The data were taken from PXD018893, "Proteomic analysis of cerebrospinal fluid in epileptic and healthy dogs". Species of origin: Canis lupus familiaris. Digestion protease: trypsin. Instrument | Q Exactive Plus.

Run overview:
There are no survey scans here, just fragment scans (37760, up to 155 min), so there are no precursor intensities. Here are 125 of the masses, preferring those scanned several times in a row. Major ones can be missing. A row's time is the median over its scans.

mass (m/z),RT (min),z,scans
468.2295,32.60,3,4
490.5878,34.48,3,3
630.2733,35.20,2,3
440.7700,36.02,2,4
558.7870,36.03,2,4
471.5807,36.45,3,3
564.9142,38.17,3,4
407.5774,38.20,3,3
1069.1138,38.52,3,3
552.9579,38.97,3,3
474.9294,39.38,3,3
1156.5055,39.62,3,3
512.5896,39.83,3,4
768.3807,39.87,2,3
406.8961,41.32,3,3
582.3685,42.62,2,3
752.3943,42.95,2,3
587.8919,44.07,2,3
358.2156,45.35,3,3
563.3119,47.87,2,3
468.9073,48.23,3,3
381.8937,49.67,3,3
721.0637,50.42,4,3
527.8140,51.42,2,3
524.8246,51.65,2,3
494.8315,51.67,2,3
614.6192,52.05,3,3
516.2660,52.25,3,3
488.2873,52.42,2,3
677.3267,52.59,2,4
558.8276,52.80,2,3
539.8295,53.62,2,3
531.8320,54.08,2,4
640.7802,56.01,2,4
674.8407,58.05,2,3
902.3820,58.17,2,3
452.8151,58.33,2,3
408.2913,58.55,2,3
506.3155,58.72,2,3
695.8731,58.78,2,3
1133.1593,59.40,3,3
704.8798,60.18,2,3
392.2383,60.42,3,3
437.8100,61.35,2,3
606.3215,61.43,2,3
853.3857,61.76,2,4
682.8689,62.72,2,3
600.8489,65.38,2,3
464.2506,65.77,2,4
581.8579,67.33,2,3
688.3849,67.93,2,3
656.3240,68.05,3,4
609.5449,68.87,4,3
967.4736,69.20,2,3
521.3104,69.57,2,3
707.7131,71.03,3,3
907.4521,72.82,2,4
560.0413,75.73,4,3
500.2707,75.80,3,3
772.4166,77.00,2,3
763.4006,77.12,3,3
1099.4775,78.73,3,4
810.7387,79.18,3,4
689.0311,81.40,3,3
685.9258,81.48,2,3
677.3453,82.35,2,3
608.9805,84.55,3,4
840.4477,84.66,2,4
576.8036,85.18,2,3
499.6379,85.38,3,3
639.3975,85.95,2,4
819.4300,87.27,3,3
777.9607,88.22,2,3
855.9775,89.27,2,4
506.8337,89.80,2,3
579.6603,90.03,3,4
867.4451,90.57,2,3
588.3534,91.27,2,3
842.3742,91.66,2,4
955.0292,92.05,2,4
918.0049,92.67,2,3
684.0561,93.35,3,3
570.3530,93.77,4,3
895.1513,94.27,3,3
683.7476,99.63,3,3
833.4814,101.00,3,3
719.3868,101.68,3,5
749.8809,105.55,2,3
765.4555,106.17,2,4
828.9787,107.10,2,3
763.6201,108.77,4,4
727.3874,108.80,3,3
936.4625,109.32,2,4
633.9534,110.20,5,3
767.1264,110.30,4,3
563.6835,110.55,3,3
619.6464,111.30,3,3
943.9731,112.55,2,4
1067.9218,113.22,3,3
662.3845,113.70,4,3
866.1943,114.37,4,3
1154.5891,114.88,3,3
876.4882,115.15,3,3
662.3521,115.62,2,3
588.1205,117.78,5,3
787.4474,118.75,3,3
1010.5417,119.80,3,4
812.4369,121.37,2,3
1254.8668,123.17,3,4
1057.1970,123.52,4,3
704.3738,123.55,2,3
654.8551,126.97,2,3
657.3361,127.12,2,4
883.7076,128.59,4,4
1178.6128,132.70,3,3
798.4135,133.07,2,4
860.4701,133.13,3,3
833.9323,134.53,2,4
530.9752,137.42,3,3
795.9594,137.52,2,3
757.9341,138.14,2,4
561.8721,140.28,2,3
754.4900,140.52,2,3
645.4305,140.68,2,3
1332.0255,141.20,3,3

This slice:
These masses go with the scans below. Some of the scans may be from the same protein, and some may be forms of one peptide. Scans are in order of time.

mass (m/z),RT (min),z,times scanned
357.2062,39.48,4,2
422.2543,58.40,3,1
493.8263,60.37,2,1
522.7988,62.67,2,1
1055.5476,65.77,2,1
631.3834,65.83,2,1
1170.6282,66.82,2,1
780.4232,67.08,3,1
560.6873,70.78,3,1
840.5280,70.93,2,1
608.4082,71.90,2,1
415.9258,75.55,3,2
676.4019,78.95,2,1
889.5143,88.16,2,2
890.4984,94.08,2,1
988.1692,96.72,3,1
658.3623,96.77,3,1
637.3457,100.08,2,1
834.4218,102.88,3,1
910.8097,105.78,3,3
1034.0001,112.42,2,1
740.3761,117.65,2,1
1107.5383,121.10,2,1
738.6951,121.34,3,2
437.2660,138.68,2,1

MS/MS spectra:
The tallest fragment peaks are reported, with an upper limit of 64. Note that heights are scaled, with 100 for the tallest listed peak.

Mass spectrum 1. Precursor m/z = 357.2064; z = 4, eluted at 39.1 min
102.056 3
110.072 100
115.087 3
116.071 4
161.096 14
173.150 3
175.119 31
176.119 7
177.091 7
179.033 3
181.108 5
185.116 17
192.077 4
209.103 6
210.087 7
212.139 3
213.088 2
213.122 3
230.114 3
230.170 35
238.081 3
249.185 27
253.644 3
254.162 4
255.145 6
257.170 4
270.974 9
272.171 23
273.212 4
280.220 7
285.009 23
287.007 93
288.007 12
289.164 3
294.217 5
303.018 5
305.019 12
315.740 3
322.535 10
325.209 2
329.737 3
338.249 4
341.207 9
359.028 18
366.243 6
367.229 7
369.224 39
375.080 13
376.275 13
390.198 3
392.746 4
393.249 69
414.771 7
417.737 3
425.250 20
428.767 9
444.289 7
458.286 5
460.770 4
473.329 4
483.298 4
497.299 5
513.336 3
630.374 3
Assignments:
  175.12 y1
  272.17 y2
  369.22 y3
  185.12 y3^2
  253.64 y4^2
  289.16 y5^2
  294.22 b1^2
  425.25 b3^2
  460.77 b4^2
  254.16 y2-H2O
  255.15 y2-NH3
  341.21 parent-CH4SO^4
  110.07 imm. H
  230.17 cleaved tag
Top hit: [TMT6plex]-K[TMT6plex]M[Oxidation]DAHPPR
Reliability: 99%
Protein: Gelsolin (GSN, A0A8P0N6J4)

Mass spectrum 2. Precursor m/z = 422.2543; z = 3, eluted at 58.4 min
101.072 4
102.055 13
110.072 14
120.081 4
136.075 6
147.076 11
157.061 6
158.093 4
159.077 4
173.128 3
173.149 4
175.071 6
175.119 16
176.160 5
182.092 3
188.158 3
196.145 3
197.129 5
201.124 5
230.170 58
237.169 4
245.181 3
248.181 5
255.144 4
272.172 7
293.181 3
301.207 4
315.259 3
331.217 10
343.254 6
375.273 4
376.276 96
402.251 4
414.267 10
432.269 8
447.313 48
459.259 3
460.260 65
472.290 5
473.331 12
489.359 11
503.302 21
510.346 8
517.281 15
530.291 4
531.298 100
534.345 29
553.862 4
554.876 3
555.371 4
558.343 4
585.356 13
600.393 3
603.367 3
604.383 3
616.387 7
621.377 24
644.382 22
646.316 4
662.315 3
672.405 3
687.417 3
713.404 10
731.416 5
Assignments:
  376.28 y1
  447.31 y2
  534.35 y3
  621.38 y4
  331.22 b1
  460.26 b2
  531.30 b3
  644.38 b4
  731.42 b5
  603.37 y4-H2O
  459.26 y7-NH3^2
  713.40 b5-H2O
  432.27 a2
  503.30 a3
  616.39 a4
  147.08 internal SS-CO
  157.06 internal SS-H2O
  159.08 internal SA
  173.13 internal LS-CO
  175.07 internal SS
  201.12 internal LS
  102.06 imm. E
  230.17 cleaved tag
Top hit: [TMT6plex]-TEALSSAK[TMT6plex]
Reliability: 99%
Protein: Gelsolin (GSN, A0A8P0N6J4)

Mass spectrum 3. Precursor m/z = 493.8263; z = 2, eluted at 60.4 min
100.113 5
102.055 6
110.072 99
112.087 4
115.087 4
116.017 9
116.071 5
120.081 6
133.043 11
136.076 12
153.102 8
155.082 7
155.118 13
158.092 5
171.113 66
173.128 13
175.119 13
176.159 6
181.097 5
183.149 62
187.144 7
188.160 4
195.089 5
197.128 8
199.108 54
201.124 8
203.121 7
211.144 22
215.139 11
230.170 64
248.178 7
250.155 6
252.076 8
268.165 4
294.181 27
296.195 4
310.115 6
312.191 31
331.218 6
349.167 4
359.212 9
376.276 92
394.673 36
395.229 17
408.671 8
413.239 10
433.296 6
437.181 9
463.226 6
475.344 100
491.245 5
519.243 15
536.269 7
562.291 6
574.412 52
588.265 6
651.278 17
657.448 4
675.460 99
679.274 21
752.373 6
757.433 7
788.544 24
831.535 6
Assignments:
  376.28 y1
  475.34 y2
  574.41 y3
  675.46 y4
  788.54 y5
  199.11 b2
  312.19 b3
  413.24 b4
  657.45 y4-H2O
  181.10 b2-H2O
  294.18 b3-H2O
  395.23 b4-H2O
  171.11 a2
  173.13 internal TV-CO
  183.15 internal PI-CO
  187.14 internal IT-CO
  197.13 internal IT-H2O
  201.12 internal TV
  211.14 internal PI
  215.14 internal IT
  230.17 cleaved tag
Top hit: TPITVVK[TMT6plex]
Reliability: 98%
Protein: Gelsolin (GSN, A0A8P0N6J4)

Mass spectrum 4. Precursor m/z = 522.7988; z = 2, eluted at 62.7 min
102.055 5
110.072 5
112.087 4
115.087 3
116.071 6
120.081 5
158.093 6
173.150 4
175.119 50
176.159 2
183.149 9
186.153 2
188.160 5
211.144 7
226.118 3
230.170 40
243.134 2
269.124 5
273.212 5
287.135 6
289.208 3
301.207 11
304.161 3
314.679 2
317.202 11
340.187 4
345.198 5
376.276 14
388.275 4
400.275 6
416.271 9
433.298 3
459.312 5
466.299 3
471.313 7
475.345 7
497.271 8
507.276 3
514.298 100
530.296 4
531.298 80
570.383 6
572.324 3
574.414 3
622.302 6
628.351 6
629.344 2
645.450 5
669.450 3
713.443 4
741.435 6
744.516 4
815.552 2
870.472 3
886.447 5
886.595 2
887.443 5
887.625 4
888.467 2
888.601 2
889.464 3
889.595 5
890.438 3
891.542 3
Assignments:
  175.12 y1
  304.16 y2
  514.30 y4
  317.20 b1
  416.27 b2
  531.30 b3
  628.35 b4
  741.44 b5
  870.47 b6
  158.09 y1-NH3
  287.14 y2-NH3
  497.27 y4-NH3
  289.21 a1
  388.28 a2
  713.44 a5
  183.15 internal PL-CO
  211.14 internal PL
  243.13 internal LE
  340.19 internal PLE
  102.06 imm. E
  112.09 imm. R-NH3
  230.17 cleaved tag
Top hit: [TMT6plex]-SVDPLER
Reliability: 98%
Protein: Gelsolin (GSN, A0A8P0N6J4)

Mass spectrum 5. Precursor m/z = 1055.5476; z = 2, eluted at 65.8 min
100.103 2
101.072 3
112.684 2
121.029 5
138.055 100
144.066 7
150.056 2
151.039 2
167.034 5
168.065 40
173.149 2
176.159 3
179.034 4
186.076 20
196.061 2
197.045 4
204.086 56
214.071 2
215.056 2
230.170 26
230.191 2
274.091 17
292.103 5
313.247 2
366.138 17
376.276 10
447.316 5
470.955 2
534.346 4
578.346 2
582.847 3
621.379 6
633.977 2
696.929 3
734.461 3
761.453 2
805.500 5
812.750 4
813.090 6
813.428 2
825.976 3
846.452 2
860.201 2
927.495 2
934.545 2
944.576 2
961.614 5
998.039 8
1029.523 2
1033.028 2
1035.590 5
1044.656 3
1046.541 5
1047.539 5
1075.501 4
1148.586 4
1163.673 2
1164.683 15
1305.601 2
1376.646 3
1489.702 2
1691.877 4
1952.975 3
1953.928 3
Compared with scan 2, this peptide measures about 845.34 Da heavier. The peaks in common include that scan's y1, y2, y3 and y4. Shifted by that mass: scan 2's b2 to 1305.60 (b9 here), b3 to 1376.65 (b10 here).
Assignments:
  376.28 y1
  447.32 y2
  534.35 y3
  621.38 y4
  734.46 y5
  805.50 y6
  934.55 y7
  1035.59 y8
  696.93 y9^2
  761.45 y10^2
  825.98 y11^2
  998.04 y14^2
  1075.50 b7
  1305.60 b9
  1376.65 b10
  1046.54 parent-H2O^2
  101.07 imm. Q
  230.17 cleaved tag
Top hit: DSQEEEK[TMT6plex]TEALSSAK[TMT6plex]
Reliability: 90%
Protein: Gelsolin (GSN, A0A8P0N6J4)

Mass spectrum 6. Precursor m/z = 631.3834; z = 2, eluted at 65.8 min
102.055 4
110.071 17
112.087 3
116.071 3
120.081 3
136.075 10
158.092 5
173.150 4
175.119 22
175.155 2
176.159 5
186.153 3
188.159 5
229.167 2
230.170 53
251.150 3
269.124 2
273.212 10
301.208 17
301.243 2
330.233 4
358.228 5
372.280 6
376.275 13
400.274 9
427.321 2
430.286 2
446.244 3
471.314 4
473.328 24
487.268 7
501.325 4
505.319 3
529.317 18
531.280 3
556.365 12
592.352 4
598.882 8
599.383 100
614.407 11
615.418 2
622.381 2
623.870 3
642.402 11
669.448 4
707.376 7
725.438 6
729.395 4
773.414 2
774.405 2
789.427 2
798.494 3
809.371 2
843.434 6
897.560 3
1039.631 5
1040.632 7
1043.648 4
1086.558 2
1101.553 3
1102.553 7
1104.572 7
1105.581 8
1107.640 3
Assignments:
  376.28 y1
  473.33 y2
  301.21 b1
  400.27 b2
  529.32 b3
  642.40 b4
  789.43 b5
  556.37 y3-CH4SO
  669.45 y4-CH4SO
  798.49 y5-CH4SO
  897.56 y6-CH4SO
  725.44 b5-CH4SO
  273.21 a1
  372.28 a2
  501.33 a3
  614.41 a4
  599.38 parent-CH4SO^2
  622.38 parent-H2O^2
  102.06 imm. E
  230.17 cleaved tag
Top hit: [TMT6plex]-AVEIM[Oxidation]PK[TMT6plex]
Reliability: 99%
Protein: Gelsolin (GSN, A0A8P0N6J4)

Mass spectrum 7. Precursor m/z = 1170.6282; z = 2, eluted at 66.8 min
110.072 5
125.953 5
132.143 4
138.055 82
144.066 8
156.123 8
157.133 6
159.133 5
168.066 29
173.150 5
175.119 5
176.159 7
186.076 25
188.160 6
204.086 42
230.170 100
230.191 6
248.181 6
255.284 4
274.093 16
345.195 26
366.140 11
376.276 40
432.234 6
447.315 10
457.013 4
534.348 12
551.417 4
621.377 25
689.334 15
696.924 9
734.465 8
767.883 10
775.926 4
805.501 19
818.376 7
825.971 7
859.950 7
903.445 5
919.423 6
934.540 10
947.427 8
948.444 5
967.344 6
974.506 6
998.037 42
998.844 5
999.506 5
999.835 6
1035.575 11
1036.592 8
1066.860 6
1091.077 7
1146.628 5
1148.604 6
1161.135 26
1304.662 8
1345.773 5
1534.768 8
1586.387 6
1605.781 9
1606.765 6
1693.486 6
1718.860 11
Assignments:
  376.28 y1
  447.32 y2
  534.35 y3
  621.38 y4
  734.47 y5
  805.50 y6
  934.54 y7
  1035.58 y8
  696.92 y9^2
  825.97 y11^2
  998.04 y14^2
  345.20 b1
  432.23 b2
  689.33 b4
  818.38 b5
  947.43 b6
  1304.66 b7
  1534.77 b9
  767.88 b9^2
  1605.78 b10
  1718.86 b11
  859.95 b11^2
  903.45 b12^2
  919.42 a6
  1161.14 parent-H2O^2
  230.17 cleaved tag
Top hit: [TMT6plex]-DSQEEEK[TMT6plex]TEALSSAK[TMT6plex] selected as M+1
Reliability: 99%
Protein: Gelsolin (GSN, A0A8P0N6J4)

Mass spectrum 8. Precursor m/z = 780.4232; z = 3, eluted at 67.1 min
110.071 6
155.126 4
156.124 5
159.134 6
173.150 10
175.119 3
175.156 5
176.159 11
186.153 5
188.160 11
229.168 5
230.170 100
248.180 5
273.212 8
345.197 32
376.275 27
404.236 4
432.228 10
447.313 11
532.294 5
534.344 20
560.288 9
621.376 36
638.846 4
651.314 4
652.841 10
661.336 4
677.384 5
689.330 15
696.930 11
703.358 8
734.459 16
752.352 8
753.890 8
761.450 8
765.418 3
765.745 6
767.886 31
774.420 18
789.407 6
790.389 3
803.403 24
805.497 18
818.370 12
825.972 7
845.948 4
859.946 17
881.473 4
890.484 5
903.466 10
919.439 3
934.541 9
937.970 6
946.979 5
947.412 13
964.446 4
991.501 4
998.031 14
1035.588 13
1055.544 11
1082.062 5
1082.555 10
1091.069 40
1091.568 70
Compared with scan 5, the neutral mass is about 229.17 Da heavier. Shared peaks include that scan's y5, y6, y7, y8, y9^2, y10^2, y11^2 and y14^2.
Assignments:
  376.28 y1
  447.31 y2
  534.34 y3
  621.38 y4
  734.46 y5
  805.50 y6
  934.54 y7
  1035.59 y8
  696.93 y9^2
  761.45 y10^2
  825.97 y11^2
  890.48 y12^2
  998.03 y14^2
  345.20 b1
  432.23 b2
  560.29 b3
  689.33 b4
  818.37 b5
  947.41 b6
  652.84 b7^2
  703.36 b8^2
  767.89 b9^2
  803.40 b10^2
  859.95 b11^2
  903.47 b12^2
  946.98 b13^2
  937.97 b13-H2O^2
  404.24 a2
  532.29 a3
  661.34 a4
  774.42 parent-H2O^3
  230.17 cleaved tag
Top hit: [TMT6plex]-DSQEEEK[TMT6plex]TEALSSAK[TMT6plex]
Reliability: 99%
Protein: Gelsolin (GSN, A0A8P0N6J4)

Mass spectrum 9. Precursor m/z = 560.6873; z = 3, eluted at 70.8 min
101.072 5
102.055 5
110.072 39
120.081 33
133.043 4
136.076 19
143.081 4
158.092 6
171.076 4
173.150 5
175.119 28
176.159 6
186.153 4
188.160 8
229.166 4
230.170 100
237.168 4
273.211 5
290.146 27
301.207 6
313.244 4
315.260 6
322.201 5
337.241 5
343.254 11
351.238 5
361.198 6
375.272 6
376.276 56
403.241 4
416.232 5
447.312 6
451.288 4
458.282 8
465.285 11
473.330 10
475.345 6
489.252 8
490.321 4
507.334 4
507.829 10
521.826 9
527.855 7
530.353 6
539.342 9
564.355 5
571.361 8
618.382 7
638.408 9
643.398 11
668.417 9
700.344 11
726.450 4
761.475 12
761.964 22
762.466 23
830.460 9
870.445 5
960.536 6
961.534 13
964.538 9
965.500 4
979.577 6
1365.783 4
Assignments:
  376.28 y1
  539.34 y2
  638.41 y3
  979.58 y6
  351.24 b3^2
  465.29 b5^2
  521.83 b6^2
  571.36 b7^2
  136.08 imm. Y
  230.17 cleaved tag
Top hit: [TMT6plex]-GGK[TMT6plex]PMIVYK[TMT6plex]
Reliability: 98%
Protein: Gelsolin (GSN, A0A8P0N6J4)

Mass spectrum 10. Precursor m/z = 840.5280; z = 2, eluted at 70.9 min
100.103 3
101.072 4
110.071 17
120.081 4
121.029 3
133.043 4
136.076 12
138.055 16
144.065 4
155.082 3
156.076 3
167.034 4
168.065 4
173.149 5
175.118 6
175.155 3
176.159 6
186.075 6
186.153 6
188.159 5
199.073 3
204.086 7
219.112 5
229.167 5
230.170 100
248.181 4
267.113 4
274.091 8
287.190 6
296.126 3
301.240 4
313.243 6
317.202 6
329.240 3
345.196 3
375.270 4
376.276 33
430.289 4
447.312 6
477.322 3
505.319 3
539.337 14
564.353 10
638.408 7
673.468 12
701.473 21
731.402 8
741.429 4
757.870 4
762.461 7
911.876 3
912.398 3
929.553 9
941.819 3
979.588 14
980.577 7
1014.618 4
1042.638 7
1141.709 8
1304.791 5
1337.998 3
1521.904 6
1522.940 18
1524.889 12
Same neutral mass as scan 9, in a different charge state and at about the same time. Recurring here: that scan's y1, y2, y3 and y6.
Assignments:
  376.28 y1
  539.34 y2
  638.41 y3
  979.59 y6
  287.19 b1
  701.47 b3
  929.55 b5
  1042.64 b6
  1141.71 b7
  1304.79 b8
  673.47 a3
  136.08 imm. Y
  230.17 cleaved tag
Top hit: [TMT6plex]-GGK[TMT6plex]PMIVYK[TMT6plex]
Reliability: 99%
Protein: Gelsolin (GSN, A0A8P0N6J4)

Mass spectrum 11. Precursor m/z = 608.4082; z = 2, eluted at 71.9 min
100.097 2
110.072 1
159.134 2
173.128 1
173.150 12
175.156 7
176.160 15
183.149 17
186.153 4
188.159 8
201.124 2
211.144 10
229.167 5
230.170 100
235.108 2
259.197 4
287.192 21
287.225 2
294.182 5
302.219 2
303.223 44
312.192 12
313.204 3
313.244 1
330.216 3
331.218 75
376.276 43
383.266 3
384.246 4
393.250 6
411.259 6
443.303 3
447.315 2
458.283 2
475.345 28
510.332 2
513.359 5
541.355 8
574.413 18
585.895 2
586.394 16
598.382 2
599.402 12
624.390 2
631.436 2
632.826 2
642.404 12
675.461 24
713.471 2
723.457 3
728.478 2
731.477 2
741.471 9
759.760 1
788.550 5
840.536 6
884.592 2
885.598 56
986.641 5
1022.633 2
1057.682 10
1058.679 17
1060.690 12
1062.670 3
Compared with scan 3, the neutral mass is about 229.16 Da heavier. Recurring here: scan 3's y1, y2, y3, y4 and y5. Moved by the same mass: scan 3's b3 to 541.36, b4 to 642.40.
Assignments:
  376.28 y1
  475.35 y2
  574.41 y3
  675.46 y4
  788.55 y5
  885.60 y6
  443.30 y6^2
  331.22 b1
  541.36 b3
  642.40 b4
  741.47 b5
  840.54 b6
  624.39 b4-H2O
  723.46 b5-H2O
  303.22 a1
  513.36 a3
  599.40 parent-H2O^2
  173.13 internal TV-CO
  183.15 internal PI-CO
  201.12 internal TV
  211.14 internal PI
  294.18 internal PIT-H2O
  312.19 internal PIT
  411.26 internal PITV
  510.33 internal PITVV
  230.17 cleaved tag
Top hit: [TMT6plex]-TPITVVK[TMT6plex]
Reliability: 99%
Protein: Gelsolin (GSN, A0A8P0N6J4)

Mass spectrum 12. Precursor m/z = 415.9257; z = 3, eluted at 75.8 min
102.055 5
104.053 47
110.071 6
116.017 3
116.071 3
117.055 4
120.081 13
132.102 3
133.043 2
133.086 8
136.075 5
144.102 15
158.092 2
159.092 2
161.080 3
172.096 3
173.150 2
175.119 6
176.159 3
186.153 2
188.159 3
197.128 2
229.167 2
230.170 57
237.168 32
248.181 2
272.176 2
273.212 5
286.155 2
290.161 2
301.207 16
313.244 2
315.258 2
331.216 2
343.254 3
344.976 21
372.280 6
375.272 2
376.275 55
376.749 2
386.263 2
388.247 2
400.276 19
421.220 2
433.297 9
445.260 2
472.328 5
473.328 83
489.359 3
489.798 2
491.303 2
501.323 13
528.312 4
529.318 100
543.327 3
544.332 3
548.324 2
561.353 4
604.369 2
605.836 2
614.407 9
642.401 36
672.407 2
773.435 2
Against scan 6, the neutral mass is about 16.00 Da lighter. Recurring here: that scan's b1, b2, b3, b4, y1 and y2. Moved by the same mass: that scan's b5 to 773.44.
Assignments:
  376.28 y1
  473.33 y2
  237.17 y2^2
  604.37 y3
  301.21 b1
  400.28 b2
  529.32 b3
  642.40 b4
  773.44 b5
  273.21 a1
  372.28 a2
  501.32 a3
  614.41 a4
  102.06 imm. E
  104.05 imm. M
  230.17 cleaved tag
Top hit: [TMT6plex]-AVEIMPK[TMT6plex]
Reliability: 98%
Protein: Gelsolin (GSN, A0A8P0N6J4)

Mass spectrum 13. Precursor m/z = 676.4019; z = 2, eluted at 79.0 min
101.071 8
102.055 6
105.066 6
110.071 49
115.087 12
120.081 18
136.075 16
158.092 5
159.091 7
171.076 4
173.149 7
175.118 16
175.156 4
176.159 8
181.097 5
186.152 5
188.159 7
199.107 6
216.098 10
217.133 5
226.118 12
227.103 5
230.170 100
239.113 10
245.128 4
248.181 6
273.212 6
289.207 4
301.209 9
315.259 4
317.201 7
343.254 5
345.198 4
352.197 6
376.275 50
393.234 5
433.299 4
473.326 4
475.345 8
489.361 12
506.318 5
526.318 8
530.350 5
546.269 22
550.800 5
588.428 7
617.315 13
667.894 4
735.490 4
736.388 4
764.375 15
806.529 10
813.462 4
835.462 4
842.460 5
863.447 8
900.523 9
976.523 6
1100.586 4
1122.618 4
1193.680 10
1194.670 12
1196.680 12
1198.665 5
Assignments:
  376.28 y1
  489.36 y2
  588.43 y3
  735.49 y4
  806.53 y5
  317.20 b1
  546.27 b3
  617.32 b4
  764.38 b5
  863.45 b6
  976.52 b7
  289.21 a1
  667.89 parent-NH3^2
  120.08 imm. F
  230.17 cleaved tag
Top hit: [TMT6plex]-SNDAFVLK[TMT6plex]
Reliability: 99%
Protein: Gelsolin (GSN, A0A8P0N6J4)

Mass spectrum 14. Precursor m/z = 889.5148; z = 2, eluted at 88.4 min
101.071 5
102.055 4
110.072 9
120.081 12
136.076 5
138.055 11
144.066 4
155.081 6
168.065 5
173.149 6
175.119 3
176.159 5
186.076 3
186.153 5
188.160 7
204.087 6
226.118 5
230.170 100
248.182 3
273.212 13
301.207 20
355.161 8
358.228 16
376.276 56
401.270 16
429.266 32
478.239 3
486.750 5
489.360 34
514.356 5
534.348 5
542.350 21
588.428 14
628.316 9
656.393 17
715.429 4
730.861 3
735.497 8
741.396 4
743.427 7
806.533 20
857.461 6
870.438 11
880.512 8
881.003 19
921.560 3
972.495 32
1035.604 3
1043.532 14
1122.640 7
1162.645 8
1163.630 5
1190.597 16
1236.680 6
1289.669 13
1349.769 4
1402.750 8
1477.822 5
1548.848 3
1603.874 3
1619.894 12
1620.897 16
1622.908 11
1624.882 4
Against scan 13, this peptide measures about 426.23 Da heavier. The peaks in common include that scan's y1, y2, y3, y4 and y5. Moved by the same mass: scan 13's b1 to 743.43 (b6 here), b3 to 972.50 (b8 here), b4 to 1043.53 (b9 here), b5 to 1190.60 (b10 here), b6 to 1289.67 (b11 here).
Assignments:
  376.28 y1
  489.36 y2
  588.43 y3
  735.50 y4
  806.53 y5
  921.56 y6
  1035.60 y7
  1122.64 y8
  1236.68 y9
  1349.77 y10
  1477.82 y12
  301.21 b1
  358.23 b2
  429.27 b3
  542.35 b4
  656.39 b5
  743.43 b6
  857.46 b7
  972.50 b8
  1043.53 b9
  1190.60 b10
  1289.67 b11
  1402.75 b12
  273.21 a1
  401.27 a3
  514.36 a4
  715.43 a6
  880.51 parent-H2O^2
  881.00 parent-NH3^2
  120.08 imm. F
  230.17 cleaved tag
Top hit: [TMT6plex]-AGALNSNDAFVLK[TMT6plex]
Reliability: 99%
Protein: Gelsolin (GSN, A0A8P0N6J4)

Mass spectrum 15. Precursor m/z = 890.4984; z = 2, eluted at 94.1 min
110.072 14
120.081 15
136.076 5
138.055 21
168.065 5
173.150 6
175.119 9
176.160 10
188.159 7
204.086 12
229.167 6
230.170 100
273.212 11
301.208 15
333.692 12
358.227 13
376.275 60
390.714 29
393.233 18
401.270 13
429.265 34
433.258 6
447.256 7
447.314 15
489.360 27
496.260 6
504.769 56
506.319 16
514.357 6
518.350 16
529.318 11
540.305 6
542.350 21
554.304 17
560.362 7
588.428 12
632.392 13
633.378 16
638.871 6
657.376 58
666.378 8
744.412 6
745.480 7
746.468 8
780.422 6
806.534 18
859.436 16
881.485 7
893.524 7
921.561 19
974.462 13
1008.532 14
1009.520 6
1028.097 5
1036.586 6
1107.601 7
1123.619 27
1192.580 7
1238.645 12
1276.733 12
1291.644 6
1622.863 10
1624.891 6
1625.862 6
Against scan 14, this peptide measures about 1.97 Da heavier. The peaks in common include that scan's b2, b3, b4, y1, y2, y3, y5 and y6. Shifted by that mass: scan 14's b7 to 859.44, b8 to 974.46, b11 to 1291.64, y9 to 1238.65.
Assignments:
  376.28 y1
  489.36 y2
  588.43 y3
  806.53 y5
  921.56 y6
  1036.59 y7
  1123.62 y8
  1238.65 y9
  301.21 b1
  358.23 b2
  429.27 b3
  542.35 b4
  657.38 b5
  744.41 b6
  859.44 b7
  974.46 b8
  1291.64 b11
  273.21 a1
  401.27 a3
  514.36 a4
  881.49 parent-H2O^2
  120.08 imm. F
  230.17 cleaved tag
Top hit: [TMT6plex]-AGALN[Deamidated]SN[Deamidated]DAFVLK[TMT6plex]
Reliability: 99%
Protein: Gelsolin (GSN, A0A8P0N6J4)

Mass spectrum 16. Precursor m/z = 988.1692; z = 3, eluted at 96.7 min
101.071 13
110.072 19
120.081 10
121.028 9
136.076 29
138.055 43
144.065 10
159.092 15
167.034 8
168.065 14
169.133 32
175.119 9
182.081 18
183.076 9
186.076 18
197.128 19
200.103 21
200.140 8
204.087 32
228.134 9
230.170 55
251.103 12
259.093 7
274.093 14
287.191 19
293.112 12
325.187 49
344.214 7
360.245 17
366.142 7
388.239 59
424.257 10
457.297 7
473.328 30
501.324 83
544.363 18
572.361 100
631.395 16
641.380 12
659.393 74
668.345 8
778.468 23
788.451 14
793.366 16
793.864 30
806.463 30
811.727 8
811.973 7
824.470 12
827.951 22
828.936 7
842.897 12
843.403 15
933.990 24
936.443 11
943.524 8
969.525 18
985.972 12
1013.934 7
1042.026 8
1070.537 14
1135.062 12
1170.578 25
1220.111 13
Assignments:
  175.12 y1
  827.95 y13^2
  933.99 y15^2
  1042.03 y17^2
  1070.54 y18^2
  1135.06 y19^2
  1170.58 y20^2
  1220.11 y21^2
  200.10 b2
  183.08 b2-NH3
  101.07 imm. Q
  120.08 imm. F
  136.08 imm. Y
  159.09 imm. W
  230.17 cleaved tag
Top hit: AQPVQVAEGSEPDGFWEALGGK[TMT6plex]AAYR
Reliability: 90%
Protein: Gelsolin (GSN, A0A8P0N6J4)

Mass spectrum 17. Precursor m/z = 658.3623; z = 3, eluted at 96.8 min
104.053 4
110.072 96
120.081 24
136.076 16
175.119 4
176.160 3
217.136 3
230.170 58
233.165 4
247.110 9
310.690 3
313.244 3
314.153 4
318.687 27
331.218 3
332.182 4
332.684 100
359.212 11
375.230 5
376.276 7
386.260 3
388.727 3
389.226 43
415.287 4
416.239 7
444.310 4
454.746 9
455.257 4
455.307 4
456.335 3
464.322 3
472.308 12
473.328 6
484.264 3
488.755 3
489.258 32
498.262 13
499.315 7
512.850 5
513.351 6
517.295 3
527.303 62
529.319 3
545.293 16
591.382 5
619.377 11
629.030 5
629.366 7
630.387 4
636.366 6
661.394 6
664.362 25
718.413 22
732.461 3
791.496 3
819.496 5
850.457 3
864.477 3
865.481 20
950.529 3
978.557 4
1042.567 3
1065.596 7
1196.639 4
Assignments:
  247.11 y2
  661.39 y4
  718.41 y5
  865.48 y6
  978.56 y7
  1065.60 y8
  1196.64 y9
  359.21 b1
  527.30 b3
  664.36 b4
  332.68 b4^2
  389.23 b5^2
  454.75 b6^2
  498.26 b7^2
  489.26 b7-H2O^2
  331.22 a1
  636.37 a4
  415.29 internal GK[TMT6plex]
  472.31 internal GGK[TMT6plex]
  619.38 internal FGGK[TMT6plex]
  104.05 imm. M
  110.07 imm. H
  120.08 imm. F
  230.17 cleaved tag
Top hit: [TMT6plex]-EPAHLMSLFGGK[TMT6plex]PM
Reliability: 99%
Protein: Gelsolin (GSN, A0A8P0N6J4)

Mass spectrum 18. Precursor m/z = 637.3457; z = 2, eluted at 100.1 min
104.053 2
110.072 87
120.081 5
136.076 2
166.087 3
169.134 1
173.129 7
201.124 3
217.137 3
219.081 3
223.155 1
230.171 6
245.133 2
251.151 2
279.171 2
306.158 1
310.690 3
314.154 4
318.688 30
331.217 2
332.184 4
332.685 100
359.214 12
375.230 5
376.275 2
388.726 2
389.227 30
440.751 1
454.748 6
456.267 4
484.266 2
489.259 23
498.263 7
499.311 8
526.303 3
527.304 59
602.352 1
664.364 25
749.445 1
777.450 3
Against scan 17, this peptide measures about 699.39 Da lighter. Shared peaks include scan 17's b1, b3, b4, b4^2, b5^2, b6^2 and b7^2. Moved by the same mass: that scan's y6 to 166.09 (y1 here), y7 to 279.17 (y2 here).
Assignments:
  166.09 y1
  279.17 y2
  359.21 b1
  456.27 b2
  527.30 b3
  664.36 b4
  332.69 b4^2
  777.45 b5
  389.23 b5^2
  454.75 b6^2
  498.26 b7^2
  489.26 b7-H2O^2
  331.22 a1
  499.31 a3
  173.13 internal SL-CO
  201.12 internal SL
  217.14 internal LM-CO
  219.08 internal MS
  223.16 internal HL-CO
  245.13 internal LM
  251.15 internal HL
  306.16 internal PAH
  104.05 imm. M
  110.07 imm. H
  120.08 imm. F
  230.17 cleaved tag
Top hit: [TMT6plex]-EPAHLMSLF
Reliability: 99%
Protein: Gelsolin (GSN, A0A8P0N6J4)

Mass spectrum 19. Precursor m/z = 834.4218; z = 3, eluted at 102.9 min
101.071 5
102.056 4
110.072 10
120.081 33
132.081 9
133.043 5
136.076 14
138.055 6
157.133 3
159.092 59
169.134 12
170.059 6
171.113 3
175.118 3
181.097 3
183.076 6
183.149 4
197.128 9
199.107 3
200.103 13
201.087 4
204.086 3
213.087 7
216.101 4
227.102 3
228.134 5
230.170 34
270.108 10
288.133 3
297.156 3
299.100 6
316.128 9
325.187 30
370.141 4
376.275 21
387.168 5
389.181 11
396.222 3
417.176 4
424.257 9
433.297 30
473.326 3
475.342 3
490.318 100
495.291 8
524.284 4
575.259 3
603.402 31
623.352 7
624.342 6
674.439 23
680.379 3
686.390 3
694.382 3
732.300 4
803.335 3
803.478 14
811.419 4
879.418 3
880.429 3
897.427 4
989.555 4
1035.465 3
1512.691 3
Assignments:
  376.28 y1
  433.30 y2
  490.32 y3
  603.40 y4
  674.44 y5
  803.48 y6
  989.56 y7
  495.29 y7^2
  811.42 y13^2
  200.10 b2
  297.16 b3
  396.22 b4
  524.28 b5
  623.35 b6
  694.38 b7
  1512.69 b15
  183.08 b2-NH3
  169.13 internal PV-CO
  171.11 internal VA
  197.13 internal PV
  199.11 internal EP-CO
  201.09 internal AE
  213.09 internal PD
  227.10 internal EP
  228.13 internal VQ
  270.11 internal PDG
  288.13 internal WE-CO
  316.13 internal WE
  325.19 internal QPV
  387.17 internal WEA
  417.18 internal PDGF
  424.26 internal PVQV
  732.30 internal PDGFWE
  101.07 imm. Q
  102.06 imm. E
  120.08 imm. F
  159.09 imm. W
  230.17 cleaved tag
Top hit: AQPVQVAEGSEPDGFWEALGGK[TMT6plex]
Reliability: 99%
Protein: Gelsolin (GSN, A0A8P0N6J4)

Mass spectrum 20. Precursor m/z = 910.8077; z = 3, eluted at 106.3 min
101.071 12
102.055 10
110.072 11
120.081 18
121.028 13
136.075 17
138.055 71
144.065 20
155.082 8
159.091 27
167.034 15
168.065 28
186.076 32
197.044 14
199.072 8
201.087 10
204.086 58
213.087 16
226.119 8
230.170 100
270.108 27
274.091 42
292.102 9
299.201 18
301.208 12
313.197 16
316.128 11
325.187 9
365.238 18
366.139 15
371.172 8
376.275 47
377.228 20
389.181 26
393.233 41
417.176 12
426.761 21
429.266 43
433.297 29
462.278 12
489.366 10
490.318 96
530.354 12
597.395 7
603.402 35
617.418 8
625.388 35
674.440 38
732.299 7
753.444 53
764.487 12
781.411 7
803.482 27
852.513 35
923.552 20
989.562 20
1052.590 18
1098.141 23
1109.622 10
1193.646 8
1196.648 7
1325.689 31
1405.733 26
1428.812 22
Against scan 19, the neutral mass is about 229.16 Da heavier. The peaks in common include that scan's y1, y2, y3, y4, y5, y6 and y7. Moved by the same mass: that scan's b2 to 429.27, b4 to 625.39, b5 to 753.44, b6 to 852.51, b7 to 923.55.
Assignments:
  376.28 y1
  433.30 y2
  490.32 y3
  603.40 y4
  674.44 y5
  803.48 y6
  989.56 y7
  1193.65 y9
  1405.73 y11
  301.21 b1
  429.27 b2
  625.39 b4
  753.44 b5
  852.51 b6
  923.55 b7
  1052.59 b8
  1109.62 b9
  1196.65 b10
  1325.69 b11
  597.40 a4
  201.09 internal AE
  213.09 internal PD
  226.12 internal QP
  270.11 internal PDG
  316.13 internal WE
  325.19 internal QPV
  417.18 internal PDGF
  732.30 internal PDGFWE
  101.07 imm. Q
  102.06 imm. E
  120.08 imm. F
  159.09 imm. W
  230.17 cleaved tag
Top hit: [TMT6plex]-AQPVQVAEGSEPDGFWEALGGK[TMT6plex]
Reliability: 99%
Protein: Gelsolin (GSN, A0A8P0N6J4)
Another precursor seems to contribute: [TMT6plex]-YPGAYYIFQIK[TMT6plex], 2+, precursor 911.02. Ions: y3 617.42, y4 764.49, b5 781.41, y10 1428.81

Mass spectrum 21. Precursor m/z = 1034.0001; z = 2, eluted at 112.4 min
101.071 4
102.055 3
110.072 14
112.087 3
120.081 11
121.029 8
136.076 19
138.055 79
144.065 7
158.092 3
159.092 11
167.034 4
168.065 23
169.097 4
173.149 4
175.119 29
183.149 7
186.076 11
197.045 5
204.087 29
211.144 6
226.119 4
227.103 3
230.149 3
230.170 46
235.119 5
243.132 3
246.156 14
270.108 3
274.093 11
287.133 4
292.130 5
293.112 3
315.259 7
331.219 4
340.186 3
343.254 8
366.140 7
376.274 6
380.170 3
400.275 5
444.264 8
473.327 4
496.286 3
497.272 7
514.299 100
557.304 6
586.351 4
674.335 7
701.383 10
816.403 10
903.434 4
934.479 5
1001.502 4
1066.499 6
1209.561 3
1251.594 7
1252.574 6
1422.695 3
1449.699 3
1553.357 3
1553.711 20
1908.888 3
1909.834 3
Against scan 4, the neutral mass is about 1022.40 Da heavier. The peaks in common include scan 4's y1 and y4. Shifted by that mass: scan 4's b3 to 1553.71 (b11 here).
Assignments:
  175.12 y1
  514.30 y4
  1001.50 y8
  1251.59 y10
  343.25 b1
  400.28 b2
  586.35 b3
  701.38 b4
  816.40 b5
  903.43 b6
  1066.50 b7
  1252.57 b8
  1553.71 b11
  158.09 y1-NH3
  287.13 y2-NH3
  496.29 y4-H2O
  497.27 y4-NH3
  315.26 a1
  183.15 internal PL-CO
  211.14 internal PL
  243.13 internal LE
  340.19 internal PLE
  102.06 imm. E
  112.09 imm. R-NH3
  136.08 imm. Y
  159.09 imm. W
  230.17 cleaved tag
Top hit: [TMT6plex]-LGWDDSYWSVDPLER
Reliability: 99%
Protein: Gelsolin (GSN, A0A8P0N6J4)

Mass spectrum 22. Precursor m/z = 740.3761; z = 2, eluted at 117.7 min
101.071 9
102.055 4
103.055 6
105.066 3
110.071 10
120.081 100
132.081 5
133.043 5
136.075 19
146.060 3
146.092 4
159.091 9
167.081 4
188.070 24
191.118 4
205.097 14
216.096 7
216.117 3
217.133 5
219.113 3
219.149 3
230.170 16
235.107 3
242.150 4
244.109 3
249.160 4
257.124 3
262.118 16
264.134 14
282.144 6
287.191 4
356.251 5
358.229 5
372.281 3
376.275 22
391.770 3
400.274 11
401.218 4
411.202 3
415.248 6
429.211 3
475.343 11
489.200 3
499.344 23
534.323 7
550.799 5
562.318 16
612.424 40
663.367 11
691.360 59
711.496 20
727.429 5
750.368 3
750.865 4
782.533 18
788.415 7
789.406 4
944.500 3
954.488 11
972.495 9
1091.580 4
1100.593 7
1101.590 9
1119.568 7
Assignments:
  205.10 y1
  262.12 y2
  358.23 b1
  415.25 b2
  562.32 b3
  691.36 b4
  788.42 b5
  972.50 b7
  1119.57 b8
  244.11 y2-H2O
  954.49 b7-H2O
  534.32 a3
  663.37 a4
  944.50 a7
  235.11 internal SF
  264.13 internal PPS-H2O
  282.14 internal PPS
  429.21 internal PPSF
  101.07 imm. Q
  102.06 imm. E
  120.08 imm. F
  159.09 imm. W
  230.17 cleaved tag
Top hit: [TMT6plex]-QGFEPPSFVGW
Reliability: 99%
Protein: Gelsolin (GSN, A0A8P0N6J4)

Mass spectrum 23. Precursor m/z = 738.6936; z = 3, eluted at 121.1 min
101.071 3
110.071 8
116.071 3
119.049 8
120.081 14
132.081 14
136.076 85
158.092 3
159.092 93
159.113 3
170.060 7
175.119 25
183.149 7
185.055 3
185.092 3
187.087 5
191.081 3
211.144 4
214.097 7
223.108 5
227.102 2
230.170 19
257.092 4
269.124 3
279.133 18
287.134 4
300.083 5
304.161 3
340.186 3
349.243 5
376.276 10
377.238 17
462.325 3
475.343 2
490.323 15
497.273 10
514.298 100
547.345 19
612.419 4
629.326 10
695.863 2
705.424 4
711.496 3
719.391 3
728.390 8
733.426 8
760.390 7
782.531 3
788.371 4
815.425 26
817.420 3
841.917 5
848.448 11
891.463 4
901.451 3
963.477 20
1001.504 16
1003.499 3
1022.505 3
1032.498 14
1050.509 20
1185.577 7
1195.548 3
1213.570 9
Relative to scan 21, this peptide measures about 147.07 Da heavier. Recurring here: that scan's y1, y4 and y8. Moved by the same mass: scan 21's b1 to 490.32 (b2 here), b2 to 547.35 (b3 here), b3 to 733.43 (b4 here), b4 to 848.45 (b5 here), b5 to 963.48 (b6 here).
Assignments:
  175.12 y1
  304.16 y2
  514.30 y4
  629.33 y5
  728.39 y6
  815.43 y7
  1001.50 y8
  377.24 b1
  490.32 b2
  547.35 b3
  733.43 b4
  848.45 b5
  963.48 b6
  1050.51 b7
  1213.57 b8
  158.09 y1-NH3
  287.13 y2-NH3
  497.27 y4-NH3
  1032.50 b7-H2O
  349.24 a1
  462.33 a2
  705.42 a4
  1185.58 a8
  183.15 internal PL-CO
  211.14 internal PL
  340.19 internal PLE
  120.08 imm. F
  136.08 imm. Y
  159.09 imm. W
  230.17 cleaved tag
Top hit: [TMT6plex]-FLGWDDSYWSVDPLER
Reliability: 99%
Protein: Gelsolin (GSN, A0A8P0N6J4)

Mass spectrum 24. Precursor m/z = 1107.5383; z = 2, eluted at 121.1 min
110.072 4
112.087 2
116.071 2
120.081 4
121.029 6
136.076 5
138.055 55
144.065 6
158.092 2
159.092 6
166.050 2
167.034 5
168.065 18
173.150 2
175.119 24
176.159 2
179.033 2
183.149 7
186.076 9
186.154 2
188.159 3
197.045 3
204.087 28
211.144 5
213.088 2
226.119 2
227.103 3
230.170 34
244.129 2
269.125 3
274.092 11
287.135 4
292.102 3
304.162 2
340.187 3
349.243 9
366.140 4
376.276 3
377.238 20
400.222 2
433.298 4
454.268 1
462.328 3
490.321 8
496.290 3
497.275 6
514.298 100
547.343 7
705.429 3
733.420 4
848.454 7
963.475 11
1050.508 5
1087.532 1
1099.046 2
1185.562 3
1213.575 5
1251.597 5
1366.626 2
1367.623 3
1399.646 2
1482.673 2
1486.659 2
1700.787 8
Same neutral mass as scan 23, in a different charge state and at about the same time. The peaks in common include that scan's b4, b5, b6, b7, b8, y1, y2 and y4.
Assignments:
  175.12 y1
  304.16 y2
  514.30 y4
  1251.60 y10
  1366.63 y11
  377.24 b1
  490.32 b2
  547.34 b3
  733.42 b4
  848.45 b5
  963.48 b6
  1050.51 b7
  1213.58 b8
  1399.65 b9
  1700.79 b12
  158.09 y1-NH3
  287.14 y2-NH3
  400.22 y3-NH3
  496.29 y4-H2O
  497.28 y4-NH3
  349.24 a1
  462.33 a2
  705.43 a4
  183.15 internal PL-CO
  211.14 internal PL
  213.09 internal DP
  340.19 internal PLE
  112.09 imm. R-NH3
  120.08 imm. F
  136.08 imm. Y
  159.09 imm. W
  230.17 cleaved tag
  1367.62 y11 13C
Top hit: [TMT6plex]-FLGWDDSYWSVDPLER
Reliability: 99%
Protein: Gelsolin (GSN, A0A8P0N6J4)

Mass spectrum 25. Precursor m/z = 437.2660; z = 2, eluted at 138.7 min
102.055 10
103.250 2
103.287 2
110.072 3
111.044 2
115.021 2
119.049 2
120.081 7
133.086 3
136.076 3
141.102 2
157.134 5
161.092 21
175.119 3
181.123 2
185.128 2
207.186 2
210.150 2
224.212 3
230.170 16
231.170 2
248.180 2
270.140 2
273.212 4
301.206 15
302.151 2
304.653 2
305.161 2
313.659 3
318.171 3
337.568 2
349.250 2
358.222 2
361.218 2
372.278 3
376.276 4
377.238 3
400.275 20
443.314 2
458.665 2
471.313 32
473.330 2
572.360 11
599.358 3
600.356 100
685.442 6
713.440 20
Assignments:
  161.09 y2
  301.21 b1
  400.28 b2
  471.31 b3
  600.36 b4
  713.44 b5
  273.21 a1
  372.28 a2
  443.31 a3
  572.36 a4
  685.44 a5
  157.13 internal LA-CO
  185.13 internal LA
  102.06 imm. E
  230.17 cleaved tag
Top hit: [TMT6plex]-AVAELAA
Reliability: 85%
Protein: Gelsolin (GSN, A0A8P0N6J4)

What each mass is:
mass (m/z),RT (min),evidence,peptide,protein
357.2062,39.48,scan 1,[TMT6plex]-K[TMT6plex]M[Oxidation]DAHPPR,GSN
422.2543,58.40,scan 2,[TMT6plex]-TEALSSAK[TMT6plex],GSN
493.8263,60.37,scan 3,TPITVVK[TMT6plex],GSN
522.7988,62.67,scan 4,[TMT6plex]-SVDPLER,GSN
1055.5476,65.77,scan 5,DSQEEEK[TMT6plex]TEALSSAK[TMT6plex],GSN
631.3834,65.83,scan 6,[TMT6plex]-AVEIM[Oxidation]PK[TMT6plex],GSN
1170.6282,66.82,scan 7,[TMT6plex]-DSQEEEK[TMT6plex]TEALSSAK[TMT6plex] selected as M+1,GSN
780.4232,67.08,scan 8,[TMT6plex]-DSQEEEK[TMT6plex]TEALSSAK[TMT6plex],GSN
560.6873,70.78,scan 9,[TMT6plex]-GGK[TMT6plex]PMIVYK[TMT6plex],GSN
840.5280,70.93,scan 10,[TMT6plex]-GGK[TMT6plex]PMIVYK[TMT6plex],GSN
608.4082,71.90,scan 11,[TMT6plex]-TPITVVK[TMT6plex],GSN
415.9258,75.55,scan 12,[TMT6plex]-AVEIMPK[TMT6plex],GSN
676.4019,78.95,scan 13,[TMT6plex]-SNDAFVLK[TMT6plex],GSN
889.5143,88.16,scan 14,[TMT6plex]-AGALNSNDAFVLK[TMT6plex],GSN
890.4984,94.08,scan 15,[TMT6plex]-AGALN[Deamidated]SN[Deamidated]DAFVLK[TMT6plex],GSN
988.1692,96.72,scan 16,AQPVQVAEGSEPDGFWEALGGK[TMT6plex]AAYR,GSN
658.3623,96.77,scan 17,[TMT6plex]-EPAHLMSLFGGK[TMT6plex]PM,GSN
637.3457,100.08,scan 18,[TMT6plex]-EPAHLMSLF,GSN
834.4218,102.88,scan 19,AQPVQVAEGSEPDGFWEALGGK[TMT6plex],GSN
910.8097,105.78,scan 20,[TMT6plex]-AQPVQVAEGSEPDGFWEALGGK[TMT6plex],GSN
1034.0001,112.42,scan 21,[TMT6plex]-LGWDDSYWSVDPLER,GSN
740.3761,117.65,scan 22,[TMT6plex]-QGFEPPSFVGW,GSN
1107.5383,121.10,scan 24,[TMT6plex]-FLGWDDSYWSVDPLER,GSN
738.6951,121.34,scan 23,[TMT6plex]-FLGWDDSYWSVDPLER,GSN
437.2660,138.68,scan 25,[TMT6plex]-AVAELAA,GSN

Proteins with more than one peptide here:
- Scans 1, 2, 3, 4, 5, 6, 7, 8, 9, 10, 11, 12, 13, 14, 15, 16, 17, 18, 19, 20, 21, 22, 23, 24 and 25: 17 peptides of Gelsolin (GSN, A0A8P0N6J4). These scans cover residues 528-545, 575-594, 624-649, 658-665, 711-725 and 739-779 of its 779 residues.